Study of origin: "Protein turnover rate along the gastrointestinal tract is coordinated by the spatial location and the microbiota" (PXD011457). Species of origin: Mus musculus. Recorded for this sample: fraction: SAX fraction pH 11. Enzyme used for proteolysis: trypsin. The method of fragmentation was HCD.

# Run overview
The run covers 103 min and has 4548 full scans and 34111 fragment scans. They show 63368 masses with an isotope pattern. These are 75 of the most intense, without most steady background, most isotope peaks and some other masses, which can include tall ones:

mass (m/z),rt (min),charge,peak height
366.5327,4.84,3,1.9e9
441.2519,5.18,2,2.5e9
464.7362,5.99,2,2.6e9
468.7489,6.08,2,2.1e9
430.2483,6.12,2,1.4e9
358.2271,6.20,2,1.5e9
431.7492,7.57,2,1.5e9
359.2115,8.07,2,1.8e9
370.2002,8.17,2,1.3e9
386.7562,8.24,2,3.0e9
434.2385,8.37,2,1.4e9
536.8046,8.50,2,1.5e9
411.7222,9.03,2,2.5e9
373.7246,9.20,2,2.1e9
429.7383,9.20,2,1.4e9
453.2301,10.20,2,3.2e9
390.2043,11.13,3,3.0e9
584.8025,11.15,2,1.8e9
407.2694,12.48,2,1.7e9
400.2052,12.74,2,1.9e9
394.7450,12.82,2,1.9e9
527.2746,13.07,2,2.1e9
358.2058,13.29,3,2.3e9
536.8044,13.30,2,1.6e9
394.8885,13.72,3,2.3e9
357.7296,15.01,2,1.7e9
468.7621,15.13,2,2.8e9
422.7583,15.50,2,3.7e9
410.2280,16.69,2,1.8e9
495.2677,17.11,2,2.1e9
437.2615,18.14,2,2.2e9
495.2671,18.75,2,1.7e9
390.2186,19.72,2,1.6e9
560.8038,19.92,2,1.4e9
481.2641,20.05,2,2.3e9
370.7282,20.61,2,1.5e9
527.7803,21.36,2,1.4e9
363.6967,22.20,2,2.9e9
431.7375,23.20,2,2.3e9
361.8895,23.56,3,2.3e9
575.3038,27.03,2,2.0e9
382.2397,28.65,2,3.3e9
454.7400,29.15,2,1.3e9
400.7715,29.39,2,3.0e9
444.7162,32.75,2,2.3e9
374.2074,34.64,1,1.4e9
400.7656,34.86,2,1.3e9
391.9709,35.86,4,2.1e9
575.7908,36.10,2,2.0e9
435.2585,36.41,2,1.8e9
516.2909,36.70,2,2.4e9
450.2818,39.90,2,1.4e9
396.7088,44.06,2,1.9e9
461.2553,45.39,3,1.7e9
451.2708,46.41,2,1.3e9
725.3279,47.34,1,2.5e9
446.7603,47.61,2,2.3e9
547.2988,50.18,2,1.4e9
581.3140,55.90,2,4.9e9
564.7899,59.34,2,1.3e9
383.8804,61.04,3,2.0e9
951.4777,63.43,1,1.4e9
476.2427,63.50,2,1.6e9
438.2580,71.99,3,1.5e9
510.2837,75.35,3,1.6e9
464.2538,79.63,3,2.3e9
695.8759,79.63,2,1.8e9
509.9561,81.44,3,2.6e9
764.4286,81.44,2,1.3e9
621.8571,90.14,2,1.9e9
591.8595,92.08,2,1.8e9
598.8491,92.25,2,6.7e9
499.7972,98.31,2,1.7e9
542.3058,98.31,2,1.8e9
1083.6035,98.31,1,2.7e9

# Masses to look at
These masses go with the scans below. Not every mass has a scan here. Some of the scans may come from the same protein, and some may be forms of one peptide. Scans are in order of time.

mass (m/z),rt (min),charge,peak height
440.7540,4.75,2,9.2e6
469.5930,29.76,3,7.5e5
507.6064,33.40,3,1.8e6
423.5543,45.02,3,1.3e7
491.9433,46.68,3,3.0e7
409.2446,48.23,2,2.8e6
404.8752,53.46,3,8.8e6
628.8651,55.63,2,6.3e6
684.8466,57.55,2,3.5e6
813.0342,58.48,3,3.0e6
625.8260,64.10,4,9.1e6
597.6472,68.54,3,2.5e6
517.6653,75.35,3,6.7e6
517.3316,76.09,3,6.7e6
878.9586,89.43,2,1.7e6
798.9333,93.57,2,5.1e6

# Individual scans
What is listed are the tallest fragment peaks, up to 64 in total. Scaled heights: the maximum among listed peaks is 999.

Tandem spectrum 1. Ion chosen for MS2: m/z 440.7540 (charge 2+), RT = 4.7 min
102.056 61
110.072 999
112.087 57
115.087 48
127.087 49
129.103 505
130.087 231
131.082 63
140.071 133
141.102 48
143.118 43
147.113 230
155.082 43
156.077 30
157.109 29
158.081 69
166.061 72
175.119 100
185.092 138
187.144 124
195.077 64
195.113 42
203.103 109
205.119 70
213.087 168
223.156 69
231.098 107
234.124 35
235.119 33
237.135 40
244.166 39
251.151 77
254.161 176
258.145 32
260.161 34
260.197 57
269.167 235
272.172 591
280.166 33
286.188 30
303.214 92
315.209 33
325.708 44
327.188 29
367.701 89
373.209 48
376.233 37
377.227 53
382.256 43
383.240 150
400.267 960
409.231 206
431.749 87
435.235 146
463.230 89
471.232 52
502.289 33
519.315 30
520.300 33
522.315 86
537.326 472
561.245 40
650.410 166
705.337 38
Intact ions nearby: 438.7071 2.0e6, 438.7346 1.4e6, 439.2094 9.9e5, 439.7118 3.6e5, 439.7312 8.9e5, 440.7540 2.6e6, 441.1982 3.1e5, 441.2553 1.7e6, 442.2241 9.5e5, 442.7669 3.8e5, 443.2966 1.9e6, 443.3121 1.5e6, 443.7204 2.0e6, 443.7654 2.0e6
Annotated peaks: 110.07 [H immonium] | 400.27 [y3] | 129.10 [y1-H2O] | 537.33 [y4] | 269.17 [y4^2] | 130.09 [y1-NH3] | 147.11 [y1] | 254.16 [internal PR] | 213.09 [b2-H2O] | 650.41 [y5] | 383.24 [y3-NH3] | 203.10 [a2] | 231.10 [b2] | 303.21 [y2] | 463.23 [b4-H2O] | 367.70 [b6^2] | 431.75 [precursor-H2O^2] | 251.15 [internal IH] | 223.16 [internal IH-CO] | 102.06 [a1] | 112.09 [R-NH3 immonium] | 325.71 [y5^2] | 382.26 [y3-H2O] | 376.23 [y6^2] | 520.30 [y4-NH3] | 235.12 [internal HP] | 519.32 [y4-H2O] | 286.19 [y2-NH3]
Interpretation: ETIHPRK, 0.99
From: Pre-mRNA-processing-splicing factor 8 (Prpf8, Q99PV0)

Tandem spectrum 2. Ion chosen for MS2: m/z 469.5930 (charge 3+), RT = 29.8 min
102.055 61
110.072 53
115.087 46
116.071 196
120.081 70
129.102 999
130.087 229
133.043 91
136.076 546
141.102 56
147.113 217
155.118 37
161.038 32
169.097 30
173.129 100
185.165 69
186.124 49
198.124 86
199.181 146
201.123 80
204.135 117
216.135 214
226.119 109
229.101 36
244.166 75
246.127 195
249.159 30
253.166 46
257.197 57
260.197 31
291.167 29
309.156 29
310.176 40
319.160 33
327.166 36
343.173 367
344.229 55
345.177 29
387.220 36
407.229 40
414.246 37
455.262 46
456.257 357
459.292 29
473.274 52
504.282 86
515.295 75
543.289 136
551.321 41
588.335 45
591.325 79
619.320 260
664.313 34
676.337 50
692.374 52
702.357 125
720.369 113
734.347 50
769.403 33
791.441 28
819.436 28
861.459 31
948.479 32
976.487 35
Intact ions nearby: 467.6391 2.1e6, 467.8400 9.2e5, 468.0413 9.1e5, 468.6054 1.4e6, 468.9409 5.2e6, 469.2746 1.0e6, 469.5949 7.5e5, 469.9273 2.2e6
Annotated peaks: 136.08 [Y immonium] | 343.17 [b3] | 456.26 [b4] | 619.32 [b5] | 116.07 [y1] | 702.36 [b6-H2O] | 720.37 [b6] | 591.33 [a5] | 244.17 [y2] | 102.06 [E immonium] | 344.23 [internal SKK] | 692.37 [a6] | 473.27 [internal ESKK] | 588.34 [y5] | 327.17 [internal ESK-H2O] | 948.48 [b8] | 345.18 [internal ESK] | 459.29 [y4] | 791.44 [a7] | 819.44 [b7]
Interpretation: RADLYTVESKKP, 0.99
From: Omega-amidase NIT2 (Nit2, Q9JHW2)

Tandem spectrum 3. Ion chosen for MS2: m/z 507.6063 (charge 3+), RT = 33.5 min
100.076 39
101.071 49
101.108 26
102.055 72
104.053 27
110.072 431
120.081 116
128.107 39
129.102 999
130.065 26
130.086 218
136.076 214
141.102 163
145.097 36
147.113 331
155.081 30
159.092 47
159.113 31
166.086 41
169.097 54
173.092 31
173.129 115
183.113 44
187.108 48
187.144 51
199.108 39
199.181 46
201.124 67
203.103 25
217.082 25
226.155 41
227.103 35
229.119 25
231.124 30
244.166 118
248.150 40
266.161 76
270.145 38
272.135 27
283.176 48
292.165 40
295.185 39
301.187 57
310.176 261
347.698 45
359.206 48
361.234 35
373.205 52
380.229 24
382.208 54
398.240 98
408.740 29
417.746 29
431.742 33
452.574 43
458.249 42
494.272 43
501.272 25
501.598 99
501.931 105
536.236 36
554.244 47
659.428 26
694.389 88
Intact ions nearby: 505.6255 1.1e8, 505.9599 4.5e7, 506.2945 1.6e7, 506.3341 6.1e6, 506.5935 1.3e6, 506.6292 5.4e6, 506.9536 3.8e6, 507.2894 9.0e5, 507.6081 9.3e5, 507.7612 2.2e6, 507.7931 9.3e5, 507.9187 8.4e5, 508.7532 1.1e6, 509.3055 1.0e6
Annotated peaks: none
Interpretation: not identified

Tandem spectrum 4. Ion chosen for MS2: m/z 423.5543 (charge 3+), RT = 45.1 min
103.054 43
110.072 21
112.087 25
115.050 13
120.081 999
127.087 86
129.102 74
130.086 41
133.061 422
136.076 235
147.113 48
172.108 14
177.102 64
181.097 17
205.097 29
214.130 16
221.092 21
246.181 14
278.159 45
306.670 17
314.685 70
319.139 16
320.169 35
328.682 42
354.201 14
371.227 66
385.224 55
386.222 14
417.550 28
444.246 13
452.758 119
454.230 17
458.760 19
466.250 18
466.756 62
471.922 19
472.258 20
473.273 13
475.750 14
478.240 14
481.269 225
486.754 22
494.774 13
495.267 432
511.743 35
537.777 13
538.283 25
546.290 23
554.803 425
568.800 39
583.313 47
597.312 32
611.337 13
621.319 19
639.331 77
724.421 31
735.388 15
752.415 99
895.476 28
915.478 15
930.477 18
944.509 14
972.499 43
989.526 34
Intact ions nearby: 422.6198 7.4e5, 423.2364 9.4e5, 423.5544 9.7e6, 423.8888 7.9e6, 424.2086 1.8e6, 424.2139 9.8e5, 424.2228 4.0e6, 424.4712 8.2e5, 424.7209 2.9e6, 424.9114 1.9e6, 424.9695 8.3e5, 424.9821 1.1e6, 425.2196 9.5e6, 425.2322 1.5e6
Annotated peaks: 120.08 [F immonium] | 495.27 [b8^2] | 133.06 [y2] | 136.08 [Y immonium] | 752.42 [b6-NH3] | 639.33 [b5-NH3] | 177.10 [internal GF-CO] | 466.76 [b7^2] | 385.22 [b6^2] | 278.16 [b4^2] | 972.50 [b8-NH3] | 328.68 [b5^2] | 568.80 [b9^2] | 320.17 [b5-NH3^2] | 989.53 [b8] | 597.31 [b10^2] | 205.10 [internal GF] | 417.55 [precursor-H2O^3] | 112.09 [R-NH3 immonium] | 538.28 [b4-NH3] | 486.75 [b8-NH3^2] | 221.09 [internal YG] | 319.14 [y4-H2O] | 214.13 [b1] | 915.48 [b7-NH3] | 115.05 [y2-H2O]
Interpretation: [Carbamidomethyl]-RQGRTLYGFGG, 0.80
From: Histone H4 (H4c1, P62806), if the peptide is right

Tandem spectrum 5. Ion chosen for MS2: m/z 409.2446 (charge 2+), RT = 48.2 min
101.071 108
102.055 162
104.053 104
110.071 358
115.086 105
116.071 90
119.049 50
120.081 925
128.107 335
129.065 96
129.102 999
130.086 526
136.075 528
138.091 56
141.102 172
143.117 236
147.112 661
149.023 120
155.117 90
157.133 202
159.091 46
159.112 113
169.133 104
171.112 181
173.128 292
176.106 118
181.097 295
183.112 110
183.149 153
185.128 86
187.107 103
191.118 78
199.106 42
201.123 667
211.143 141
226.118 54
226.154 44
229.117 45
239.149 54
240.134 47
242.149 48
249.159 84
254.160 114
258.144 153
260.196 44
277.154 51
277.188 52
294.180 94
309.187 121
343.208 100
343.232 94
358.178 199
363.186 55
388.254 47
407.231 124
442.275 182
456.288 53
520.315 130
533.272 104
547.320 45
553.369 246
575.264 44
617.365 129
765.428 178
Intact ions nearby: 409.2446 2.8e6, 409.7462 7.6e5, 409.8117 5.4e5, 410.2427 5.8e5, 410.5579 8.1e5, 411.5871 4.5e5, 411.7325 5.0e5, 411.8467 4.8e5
Annotated peaks: 129.10 [y1-H2O] | 201.12 [b2] | 147.11 [y1] | 130.09 [y1-NH3] | 173.13 [a2] | 553.37 [y5-CH4SO] | 358.18 [internal PLM[Oxidation]] | 520.32 [y4] | 617.37 [y5] | 407.23 [y3] | 309.19 [y5^2] | 183.11 [b2-H2O] | 104.05 [M immonium] | 343.23 [y3-CH4SO] | 277.19 [y5-CH4SO^2] | 260.20 [y2]
Interpretation: VTPLM[Oxidation]IK, 0.85 / VTPIM[Oxidation]LK, 0.10
The I/L forms fit the peaks equally well.
From: Selenide, water dikinase 2 (Sephs2, P97364) (or a close relative)

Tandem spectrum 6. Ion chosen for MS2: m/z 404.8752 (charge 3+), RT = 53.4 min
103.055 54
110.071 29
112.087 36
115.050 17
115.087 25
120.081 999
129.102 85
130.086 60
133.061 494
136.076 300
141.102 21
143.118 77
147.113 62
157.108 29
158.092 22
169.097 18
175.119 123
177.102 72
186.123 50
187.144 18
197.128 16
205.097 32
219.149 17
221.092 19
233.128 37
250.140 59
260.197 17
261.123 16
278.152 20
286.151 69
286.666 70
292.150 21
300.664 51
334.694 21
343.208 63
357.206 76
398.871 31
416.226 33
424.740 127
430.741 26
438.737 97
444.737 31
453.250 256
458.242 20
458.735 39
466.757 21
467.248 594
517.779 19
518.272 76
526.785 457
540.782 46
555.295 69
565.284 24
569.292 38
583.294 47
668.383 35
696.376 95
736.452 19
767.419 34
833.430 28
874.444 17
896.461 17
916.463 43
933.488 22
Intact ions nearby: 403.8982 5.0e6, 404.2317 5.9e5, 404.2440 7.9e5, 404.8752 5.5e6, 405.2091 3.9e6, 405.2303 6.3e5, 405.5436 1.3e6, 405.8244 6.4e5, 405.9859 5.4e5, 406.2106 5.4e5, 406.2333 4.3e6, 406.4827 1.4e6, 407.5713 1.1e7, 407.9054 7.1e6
Annotated peaks: 120.08 [F immonium] | 467.25 [b8^2] | 133.06 [y2] | 136.08 [Y immonium] | 438.74 [b7^2] | 696.38 [b6-NH3] | 357.21 [b6^2] | 177.10 [internal GF-CO] | 286.15 [b2] | 250.14 [b4^2] | 300.66 [b5^2] | 583.29 [b5-NH3] | 540.78 [b9^2] | 916.46 [b8-NH3] | 458.74 [b8-NH3^2] | 569.29 [b10^2] | 112.09 [R-NH3 immonium] | 205.10 [internal GF] | 398.87 [precursor-H2O^3] | 933.49 [b8] | 292.15 [b5-NH3^2] | 458.24 [b8-H2O^2] | 221.09 [internal YG] | 115.05 [y2-H2O]
Interpretation: RQ[Deamidated]GRTLYGFGG, 0.99
From: Histone H4 (H4c1, P62806)

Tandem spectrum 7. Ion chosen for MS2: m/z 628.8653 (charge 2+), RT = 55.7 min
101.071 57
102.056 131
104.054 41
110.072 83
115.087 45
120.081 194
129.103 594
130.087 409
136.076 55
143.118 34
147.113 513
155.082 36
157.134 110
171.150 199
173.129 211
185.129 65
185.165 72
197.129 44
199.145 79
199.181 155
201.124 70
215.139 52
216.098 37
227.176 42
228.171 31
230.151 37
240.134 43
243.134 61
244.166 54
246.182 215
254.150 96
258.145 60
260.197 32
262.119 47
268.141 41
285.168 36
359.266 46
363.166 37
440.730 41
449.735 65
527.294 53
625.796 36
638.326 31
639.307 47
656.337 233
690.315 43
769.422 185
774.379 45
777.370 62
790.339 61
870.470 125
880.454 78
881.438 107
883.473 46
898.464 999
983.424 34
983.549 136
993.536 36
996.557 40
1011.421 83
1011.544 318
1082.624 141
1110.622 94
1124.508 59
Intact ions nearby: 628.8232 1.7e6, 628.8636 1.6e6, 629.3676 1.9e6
Annotated peaks: 898.46 [b7] | 129.10 [y1-H2O] | 147.11 [y1] | 130.09 [y1-NH3] | 1011.54 [b8] | 656.34 [b5] | 246.18 [y2] | 769.42 [b6] | 1082.62 [a9] | 983.55 [a8] | 102.06 [E immonium] | 870.47 [a7] | 881.44 [b7-NH3] | 1110.62 [b9] | 880.45 [b7-H2O] | 449.74 [b7^2] | 243.13 [internal LE] | 101.07 [a1] | 527.29 [b4] | 215.14 [internal LE-CO] | 639.31 [b5-NH3] | 359.27 [y3] | 440.73 [b7-H2O^2] | 268.14 [b2-NH3] | 285.17 [b2] | 993.54 [b8-H2O] | 638.33 [b5-H2O] | 228.17 [y2-H2O]
Interpretation: QRLEEIEIVK, 0.99
From: NFX1-type zinc finger-containing protein 1 (Znfx1, Q8R151)

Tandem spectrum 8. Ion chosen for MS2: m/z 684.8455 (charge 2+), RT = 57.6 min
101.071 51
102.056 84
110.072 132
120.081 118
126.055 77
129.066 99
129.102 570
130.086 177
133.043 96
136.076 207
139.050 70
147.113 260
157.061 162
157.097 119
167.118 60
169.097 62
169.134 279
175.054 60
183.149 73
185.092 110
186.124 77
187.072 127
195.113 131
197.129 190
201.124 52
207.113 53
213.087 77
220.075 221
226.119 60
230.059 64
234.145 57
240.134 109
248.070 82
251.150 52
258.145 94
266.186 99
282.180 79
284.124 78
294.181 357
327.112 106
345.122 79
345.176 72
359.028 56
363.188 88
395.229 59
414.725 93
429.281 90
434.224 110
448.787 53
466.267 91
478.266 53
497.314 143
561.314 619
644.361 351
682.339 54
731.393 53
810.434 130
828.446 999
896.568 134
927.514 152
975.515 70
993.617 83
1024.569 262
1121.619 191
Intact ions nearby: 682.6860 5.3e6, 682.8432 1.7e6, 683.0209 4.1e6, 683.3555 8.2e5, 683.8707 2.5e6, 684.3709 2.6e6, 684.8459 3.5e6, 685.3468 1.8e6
Annotated peaks: 828.45 [y8] | 561.31 [y11^2] | 129.10 [y1-H2O] | 294.18 [internal PPV] | 644.36 [y6] | 169.13 [internal PV-CO] | 1024.57 [y10] | 147.11 [y1] | 220.08 [a2] | 1121.62 [y11] | 197.13 [internal PV] | 130.09 [y1-NH3] | 927.51 [y9] | 195.11 [internal PP] | 810.43 [y8-H2O] | 157.10 [internal SP-CO] | 185.09 [internal SP] | 434.22 [y4] | 327.11 [b3-H2O] | 133.04 [a1] | 258.15 [y2-H2O] | 414.73 [y8^2] | 466.27 [internal PSPLA] | 363.19 [y3] | 102.06 [E immonium] | 248.07 [b2] | 282.18 [internal PLA] | 345.12 [b3] | 345.18 [y3-H2O] | 230.06 [b2-H2O] | 167.12 [internal PP-CO] | 395.23 [internal PSPL] | 478.27 [internal PPVPS] | 731.39 [y7]
Interpretation: C[Carbamidomethyl]SPPVPSPLASEK, 0.99
From: Ubiquitin carboxyl-terminal hydrolase 10 (Usp10, P52479)

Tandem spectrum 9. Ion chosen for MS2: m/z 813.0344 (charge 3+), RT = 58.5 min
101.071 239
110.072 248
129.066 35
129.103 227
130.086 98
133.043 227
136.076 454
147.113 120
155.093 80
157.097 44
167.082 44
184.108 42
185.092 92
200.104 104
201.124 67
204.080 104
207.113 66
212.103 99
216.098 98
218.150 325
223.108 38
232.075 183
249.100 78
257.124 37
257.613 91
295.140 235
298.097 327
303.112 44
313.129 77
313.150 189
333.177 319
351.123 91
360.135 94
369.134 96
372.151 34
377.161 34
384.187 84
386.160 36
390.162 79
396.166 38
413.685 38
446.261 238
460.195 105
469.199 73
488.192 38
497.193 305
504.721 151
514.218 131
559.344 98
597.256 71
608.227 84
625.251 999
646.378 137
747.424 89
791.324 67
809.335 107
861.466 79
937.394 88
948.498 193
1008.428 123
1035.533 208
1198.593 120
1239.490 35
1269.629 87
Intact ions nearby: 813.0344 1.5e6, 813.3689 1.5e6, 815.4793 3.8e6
Annotated peaks: 625.25 [b5] | 136.08 [Y immonium] | 298.10 [b2] | 218.15 [y2] | 333.18 [y3] | 497.19 [b4] | 110.07 [H immonium] | 101.07 [Q immonium] | 446.26 [y4] | 295.14 [internal QPS-H2O] | 129.10 [y1-H2O] | 133.04 [C(cam) immonium] | 1035.53 [y10] | 948.50 [y9] | 313.15 [internal QPS] | 232.08 [internal C[Carbamidomethyl]A] | 504.72 [b9^2] | 646.38 [y6] | 1008.43 [b9] | 147.11 [y1] | 1198.59 [y11] | 809.34 [b7] | 460.20 [b8-H2O^2] | 200.10 [internal AQ] | 204.08 [internal C[Carbamidomethyl]A-CO] | 559.34 [y5] | 130.09 [y1-NH3] | 216.10 [internal SQ] | 369.13 [b3] | 360.14 [internal C[Carbamidomethyl]AQ] | 185.09 [internal PS] | 351.12 [b3-H2O] | 747.42 [y7] | 937.39 [b8] | 1269.63 [y12] | 384.19 [internal PSQA] | 608.23 [b5-NH3] | 390.16 [internal SSNT] | 861.47 [y8] | 249.10 [b4^2] | 313.13 [b5^2] | 469.20 [b8^2] | 597.26 [a5] | 201.12 [y2-NH3] | 791.32 [b7-H2O] | 167.08 [internal PS-H2O] | 303.11 [internal AC[Carbamidomethyl]A] | 157.10 [internal PS-CO] | 488.19 [internal C[Carbamidomethyl]AQQ] | 396.17 [b7-H2O^2] | 257.12 [internal QQ] | 1239.49 [b11]
Interpretation: HC[Carbamidomethyl]AQQPSQAC[Carbamidomethyl]AYSSNTSLLDAK, 0.99
From: UNC5C-like protein (Unc5cl, Q6R653)

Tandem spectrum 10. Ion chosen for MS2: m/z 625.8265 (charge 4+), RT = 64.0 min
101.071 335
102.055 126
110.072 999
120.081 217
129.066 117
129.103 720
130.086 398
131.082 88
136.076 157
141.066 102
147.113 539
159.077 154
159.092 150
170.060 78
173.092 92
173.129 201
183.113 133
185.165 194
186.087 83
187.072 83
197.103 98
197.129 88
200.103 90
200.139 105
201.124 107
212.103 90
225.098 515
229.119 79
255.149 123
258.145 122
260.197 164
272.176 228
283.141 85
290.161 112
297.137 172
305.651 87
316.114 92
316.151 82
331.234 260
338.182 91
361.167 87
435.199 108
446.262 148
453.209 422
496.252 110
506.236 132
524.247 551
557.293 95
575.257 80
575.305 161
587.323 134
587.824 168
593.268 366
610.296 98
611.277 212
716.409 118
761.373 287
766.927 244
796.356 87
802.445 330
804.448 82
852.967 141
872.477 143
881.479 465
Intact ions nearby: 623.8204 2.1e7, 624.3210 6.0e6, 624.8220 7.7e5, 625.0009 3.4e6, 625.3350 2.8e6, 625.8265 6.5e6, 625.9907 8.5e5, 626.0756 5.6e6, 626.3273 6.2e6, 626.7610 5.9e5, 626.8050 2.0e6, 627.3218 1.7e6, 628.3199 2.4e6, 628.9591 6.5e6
Annotated peaks: 110.07 [H immonium] | 129.10 [y1-H2O] | 524.25 [b5] | 147.11 [y1] | 225.10 [b2] | 881.48 [y17^2] | 453.21 [b4] | 130.09 [y1-NH3] | 593.27 [b6-H2O] | 101.07 [Q immonium] | 802.45 [y15^2] | 331.23 [y3] | 766.93 [y14^2] | 120.08 [F immonium] | 611.28 [b6] | 173.13 [internal SL-CO] | 297.14 [b6-H2O^2] | 260.20 [y2] | 575.31 [y5] | 159.08 [internal AS] | 446.26 [y4] | 872.48 [y17-H2O^2] | 852.97 [y16^2] | 183.11 [internal SL-H2O] | 506.24 [b5-H2O] | 102.06 [E immonium] | 258.15 [internal KE] | 496.25 [a5] | 435.20 [b4-H2O] | 201.12 [internal SL] | 141.07 [internal AS-H2O] | 197.10 [a2] | 557.29 [y5-H2O] | 316.11 [internal EDA] | 173.09 [internal TA] | 338.18 [b3] | 131.08 [internal AS-CO] | 361.17 [b7-H2O^2] | 796.36 [b8] | 187.07 [internal DA] | 186.09 [internal QG] | 316.15 [internal SLD] | 804.45 [y7] | 229.12 [internal LD]
Interpretation: HSLDASQGTATGPRGIFTKEDALK, 0.99
From: Pyruvate dehydrogenase protein X component, mitochondrial (Pdhx, Q8BKZ9)

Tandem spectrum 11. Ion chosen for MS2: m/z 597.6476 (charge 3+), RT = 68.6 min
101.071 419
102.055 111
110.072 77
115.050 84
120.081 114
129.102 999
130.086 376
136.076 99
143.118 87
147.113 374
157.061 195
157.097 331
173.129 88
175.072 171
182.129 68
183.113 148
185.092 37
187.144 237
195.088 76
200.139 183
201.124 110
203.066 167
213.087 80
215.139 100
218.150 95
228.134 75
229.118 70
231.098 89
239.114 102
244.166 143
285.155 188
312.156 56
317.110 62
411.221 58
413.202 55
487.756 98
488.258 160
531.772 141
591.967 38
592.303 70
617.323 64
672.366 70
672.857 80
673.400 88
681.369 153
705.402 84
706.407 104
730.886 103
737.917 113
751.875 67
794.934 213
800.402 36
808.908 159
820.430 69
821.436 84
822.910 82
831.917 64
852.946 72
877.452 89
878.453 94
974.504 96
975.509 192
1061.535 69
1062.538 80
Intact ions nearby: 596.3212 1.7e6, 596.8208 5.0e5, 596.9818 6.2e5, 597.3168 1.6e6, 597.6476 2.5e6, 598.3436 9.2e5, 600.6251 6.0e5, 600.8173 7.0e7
Annotated peaks: 129.10 [y1-H2O] | 130.09 [y1-NH3] | 147.11 [y1] | 794.93 [y14^2] | 200.14 [y2-H2O] | 175.07 [a2] | 203.07 [b2] | 681.37 [y12^2] | 737.92 [y13^2] | 102.06 [E immonium] | 201.12 [y2-NH3] | 218.15 [y2] | 673.40 [y6] | 822.91 [b15^2] | 672.86 [y12-NH3^2] | 592.30 [precursor-NH3^3 13C] | 672.37 [y12-H2O^2] | 751.88 [b13^2] | 317.11 [b3] | 591.97 [precursor-NH3^3]
Interpretation: SDNLTRAC[Carbamidomethyl]SLVREAAK, 0.90
From: Omega-amidase NIT2 (Nit2, Q9JHW2)
Probably co-isolated: GVQVETISPGDGRTFPK/3 at m/z 596.65, with 157.10 [b2] | 244.17 [y2] | 285.16 [b3] | 705.40 [y6] | 820.43 [y7] | 877.45 [y8] | 974.50 [y9] | 1061.54 [y10]

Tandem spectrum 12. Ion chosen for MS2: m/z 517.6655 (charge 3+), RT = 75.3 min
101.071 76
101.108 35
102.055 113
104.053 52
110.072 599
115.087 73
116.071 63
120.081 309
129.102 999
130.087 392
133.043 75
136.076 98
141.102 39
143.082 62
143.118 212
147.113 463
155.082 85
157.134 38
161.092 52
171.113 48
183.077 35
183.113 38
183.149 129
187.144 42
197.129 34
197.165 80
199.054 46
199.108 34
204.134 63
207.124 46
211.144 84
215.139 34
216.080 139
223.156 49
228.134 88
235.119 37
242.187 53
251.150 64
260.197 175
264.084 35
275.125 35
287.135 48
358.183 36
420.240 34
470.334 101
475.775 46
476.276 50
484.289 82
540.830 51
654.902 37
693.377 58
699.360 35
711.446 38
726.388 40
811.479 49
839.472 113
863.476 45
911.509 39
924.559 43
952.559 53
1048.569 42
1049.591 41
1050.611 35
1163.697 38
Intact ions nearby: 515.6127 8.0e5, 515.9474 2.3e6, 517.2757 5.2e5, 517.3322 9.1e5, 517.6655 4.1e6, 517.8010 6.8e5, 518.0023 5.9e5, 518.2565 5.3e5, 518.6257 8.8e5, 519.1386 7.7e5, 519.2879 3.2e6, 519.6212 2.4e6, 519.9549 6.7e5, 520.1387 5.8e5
Annotated peaks: 129.10 [y1-H2O] | 147.11 [y1] | 130.09 [y1-NH3] | 260.20 [y2] | 102.06 [E immonium] | 470.33 [y4] | 484.29 [b8^2] | 101.07 [Q immonium] | 242.19 [b2] | 540.83 [b9^2] | 476.28 [b8-NH3^2 13C] | 475.78 [b8-NH3^2] | 187.14 [y3^2] | 711.45 [b6] | 654.90 [y11^2] | 101.11 [a1]
Interpretation: KLAEIRQQIPILK selected as M+1, 0.99
From: Omega-amidase NIT2 (Nit2, Q9JHW2)

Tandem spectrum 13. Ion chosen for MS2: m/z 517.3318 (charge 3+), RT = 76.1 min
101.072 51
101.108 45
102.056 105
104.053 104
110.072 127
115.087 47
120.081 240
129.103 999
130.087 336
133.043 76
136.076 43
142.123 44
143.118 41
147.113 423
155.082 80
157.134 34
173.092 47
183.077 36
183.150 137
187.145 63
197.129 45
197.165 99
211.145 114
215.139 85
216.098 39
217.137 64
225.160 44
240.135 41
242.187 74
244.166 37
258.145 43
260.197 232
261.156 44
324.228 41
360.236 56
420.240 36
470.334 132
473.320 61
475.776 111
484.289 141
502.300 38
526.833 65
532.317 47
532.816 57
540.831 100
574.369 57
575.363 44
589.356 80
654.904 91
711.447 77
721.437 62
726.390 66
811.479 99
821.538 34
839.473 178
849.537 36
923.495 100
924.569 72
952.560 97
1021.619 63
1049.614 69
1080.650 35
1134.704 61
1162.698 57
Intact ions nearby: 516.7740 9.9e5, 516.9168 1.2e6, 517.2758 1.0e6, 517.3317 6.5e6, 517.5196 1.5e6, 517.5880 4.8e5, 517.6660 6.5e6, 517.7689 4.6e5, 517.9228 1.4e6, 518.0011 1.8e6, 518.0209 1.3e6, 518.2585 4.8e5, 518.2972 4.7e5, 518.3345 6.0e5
Annotated peaks: 129.10 [y1-H2O] | 147.11 [y1] | 130.09 [y1-NH3] | 260.20 [y2] | 484.29 [b8^2] | 470.33 [y4] | 475.78 [b8-NH3^2] | 102.06 [E immonium] | 540.83 [b9^2] | 654.90 [y11^2] | 589.36 [b10^2] | 711.45 [b6] | 242.19 [b2] | 187.15 [y3^2] | 532.82 [b9-NH3^2 13C] | 101.07 [Q immonium] | 532.32 [b9-NH3^2] | 101.11 [a1] | 225.16 [b2-NH3] | 324.23 [internal IPI] | 1080.65 [b9]
Interpretation: KLAEIRQQIPILK, 0.99
From: Omega-amidase NIT2 (Nit2, Q9JHW2)

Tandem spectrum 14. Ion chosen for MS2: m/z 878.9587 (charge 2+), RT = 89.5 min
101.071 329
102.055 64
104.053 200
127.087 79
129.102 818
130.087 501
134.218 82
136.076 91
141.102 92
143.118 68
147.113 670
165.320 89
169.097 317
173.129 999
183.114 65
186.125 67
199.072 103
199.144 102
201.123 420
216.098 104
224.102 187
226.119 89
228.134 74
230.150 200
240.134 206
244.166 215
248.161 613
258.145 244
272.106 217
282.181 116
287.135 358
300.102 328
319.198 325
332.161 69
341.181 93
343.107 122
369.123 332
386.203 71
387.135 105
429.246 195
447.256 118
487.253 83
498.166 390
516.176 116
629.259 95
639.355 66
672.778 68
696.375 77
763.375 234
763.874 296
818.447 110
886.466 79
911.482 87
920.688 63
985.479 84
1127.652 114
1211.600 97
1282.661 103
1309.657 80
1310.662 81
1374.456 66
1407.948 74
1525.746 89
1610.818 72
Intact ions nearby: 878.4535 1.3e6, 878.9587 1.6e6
Annotated peaks: none
Interpretation: no confident match

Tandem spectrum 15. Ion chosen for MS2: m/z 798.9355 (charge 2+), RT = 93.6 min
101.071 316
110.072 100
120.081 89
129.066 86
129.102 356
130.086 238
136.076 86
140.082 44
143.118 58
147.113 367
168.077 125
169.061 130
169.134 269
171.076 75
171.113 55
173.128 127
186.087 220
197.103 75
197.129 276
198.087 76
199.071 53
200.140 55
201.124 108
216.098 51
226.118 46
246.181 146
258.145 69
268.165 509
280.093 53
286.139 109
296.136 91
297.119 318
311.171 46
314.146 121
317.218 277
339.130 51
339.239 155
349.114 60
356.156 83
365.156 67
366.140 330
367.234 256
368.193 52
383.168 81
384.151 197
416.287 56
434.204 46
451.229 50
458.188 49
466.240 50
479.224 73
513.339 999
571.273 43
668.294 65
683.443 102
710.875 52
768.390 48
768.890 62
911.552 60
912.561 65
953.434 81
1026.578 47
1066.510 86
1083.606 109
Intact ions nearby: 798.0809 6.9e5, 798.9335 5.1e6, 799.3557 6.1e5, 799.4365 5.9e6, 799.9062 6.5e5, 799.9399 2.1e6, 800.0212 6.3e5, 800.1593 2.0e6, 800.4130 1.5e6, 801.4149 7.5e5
Annotated peaks: 513.34 [y5] | 268.17 [internal GIP] | 147.11 [y1] | 129.10 [y1-H2O] | 297.12 [b3-NH3] | 101.07 [a1] | 317.22 [y3] | 197.13 [internal PV] | 169.13 [internal PV-CO] | 367.23 [internal GIPV] | 130.09 [y1-NH3] | 186.09 [b2] | 384.15 [b4-NH3] | 246.18 [y2] | 169.06 [b2-NH3] | 173.13 [internal SL-CO] | 168.08 [b2-H2O] | 314.15 [b3] | 286.14 [internal LGD] | 1083.61 [y11] | 201.12 [internal SL] | 683.44 [y7] | 296.14 [b3-H2O] | 1066.51 [b11-H2O] | 953.43 [b10-H2O] | 383.17 [b4-H2O] | 198.09 [internal QS-H2O] | 258.15 [internal SLG] | 912.56 [y9 13C] | 668.29 [b7-H2O] | 911.55 [y9] | 143.12 [internal LG-CO] | 416.29 [y4] | 171.11 [internal LG] | 216.10 [internal QS] | 1026.58 [y10]
Interpretation: QGQSLGDLDGIPVAVK, 0.99
From: Glutamyl-tRNA(Gln) amidotransferase subunit A, mitochondrial (Qrsl1, Q9CZN8)

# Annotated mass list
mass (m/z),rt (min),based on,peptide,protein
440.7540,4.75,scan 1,ETIHPRK,Prpf8
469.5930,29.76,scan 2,RADLYTVESKKP,Nit2
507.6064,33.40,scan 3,no label,-
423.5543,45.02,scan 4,[Carbamidomethyl]-RQGRTLYGFGG (uncertain),"H4c1, if the peptide is right"
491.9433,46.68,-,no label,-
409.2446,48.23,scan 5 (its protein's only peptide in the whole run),VTPLM[Oxidation]IK,Sephs2 (or a close relative) (rests on one peptide)
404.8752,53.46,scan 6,RQ[Deamidated]GRTLYGFGG,H4c1
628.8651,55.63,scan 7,QRLEEIEIVK,Znfx1
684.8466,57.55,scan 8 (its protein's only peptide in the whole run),C[Carbamidomethyl]SPPVPSPLASEK,Usp10 (rests on one peptide)
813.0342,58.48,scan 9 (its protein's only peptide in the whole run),HC[Carbamidomethyl]AQQPSQAC[Carbamidomethyl]AYSSNTSLLDAK,Unc5cl (rests on one peptide)
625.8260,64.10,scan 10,HSLDASQGTATGPRGIFTKEDALK,Pdhx
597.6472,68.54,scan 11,SDNLTRAC[Carbamidomethyl]SLVREAAK,Nit2
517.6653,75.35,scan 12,KLAEIRQQIPILK selected as M+1,Nit2
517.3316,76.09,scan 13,KLAEIRQQIPILK,Nit2
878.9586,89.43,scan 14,no label,-
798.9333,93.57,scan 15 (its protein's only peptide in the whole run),QGQSLGDLDGIPVAVK,Qrsl1 (rests on one peptide)

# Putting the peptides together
- Scans 2, 11, 12 and 13: 3 peptides of Omega-amidase NIT2 (Nit2, Q9JHW2). These scans cover residues 18-33, 250-262 and 265-276 of its 276 residues.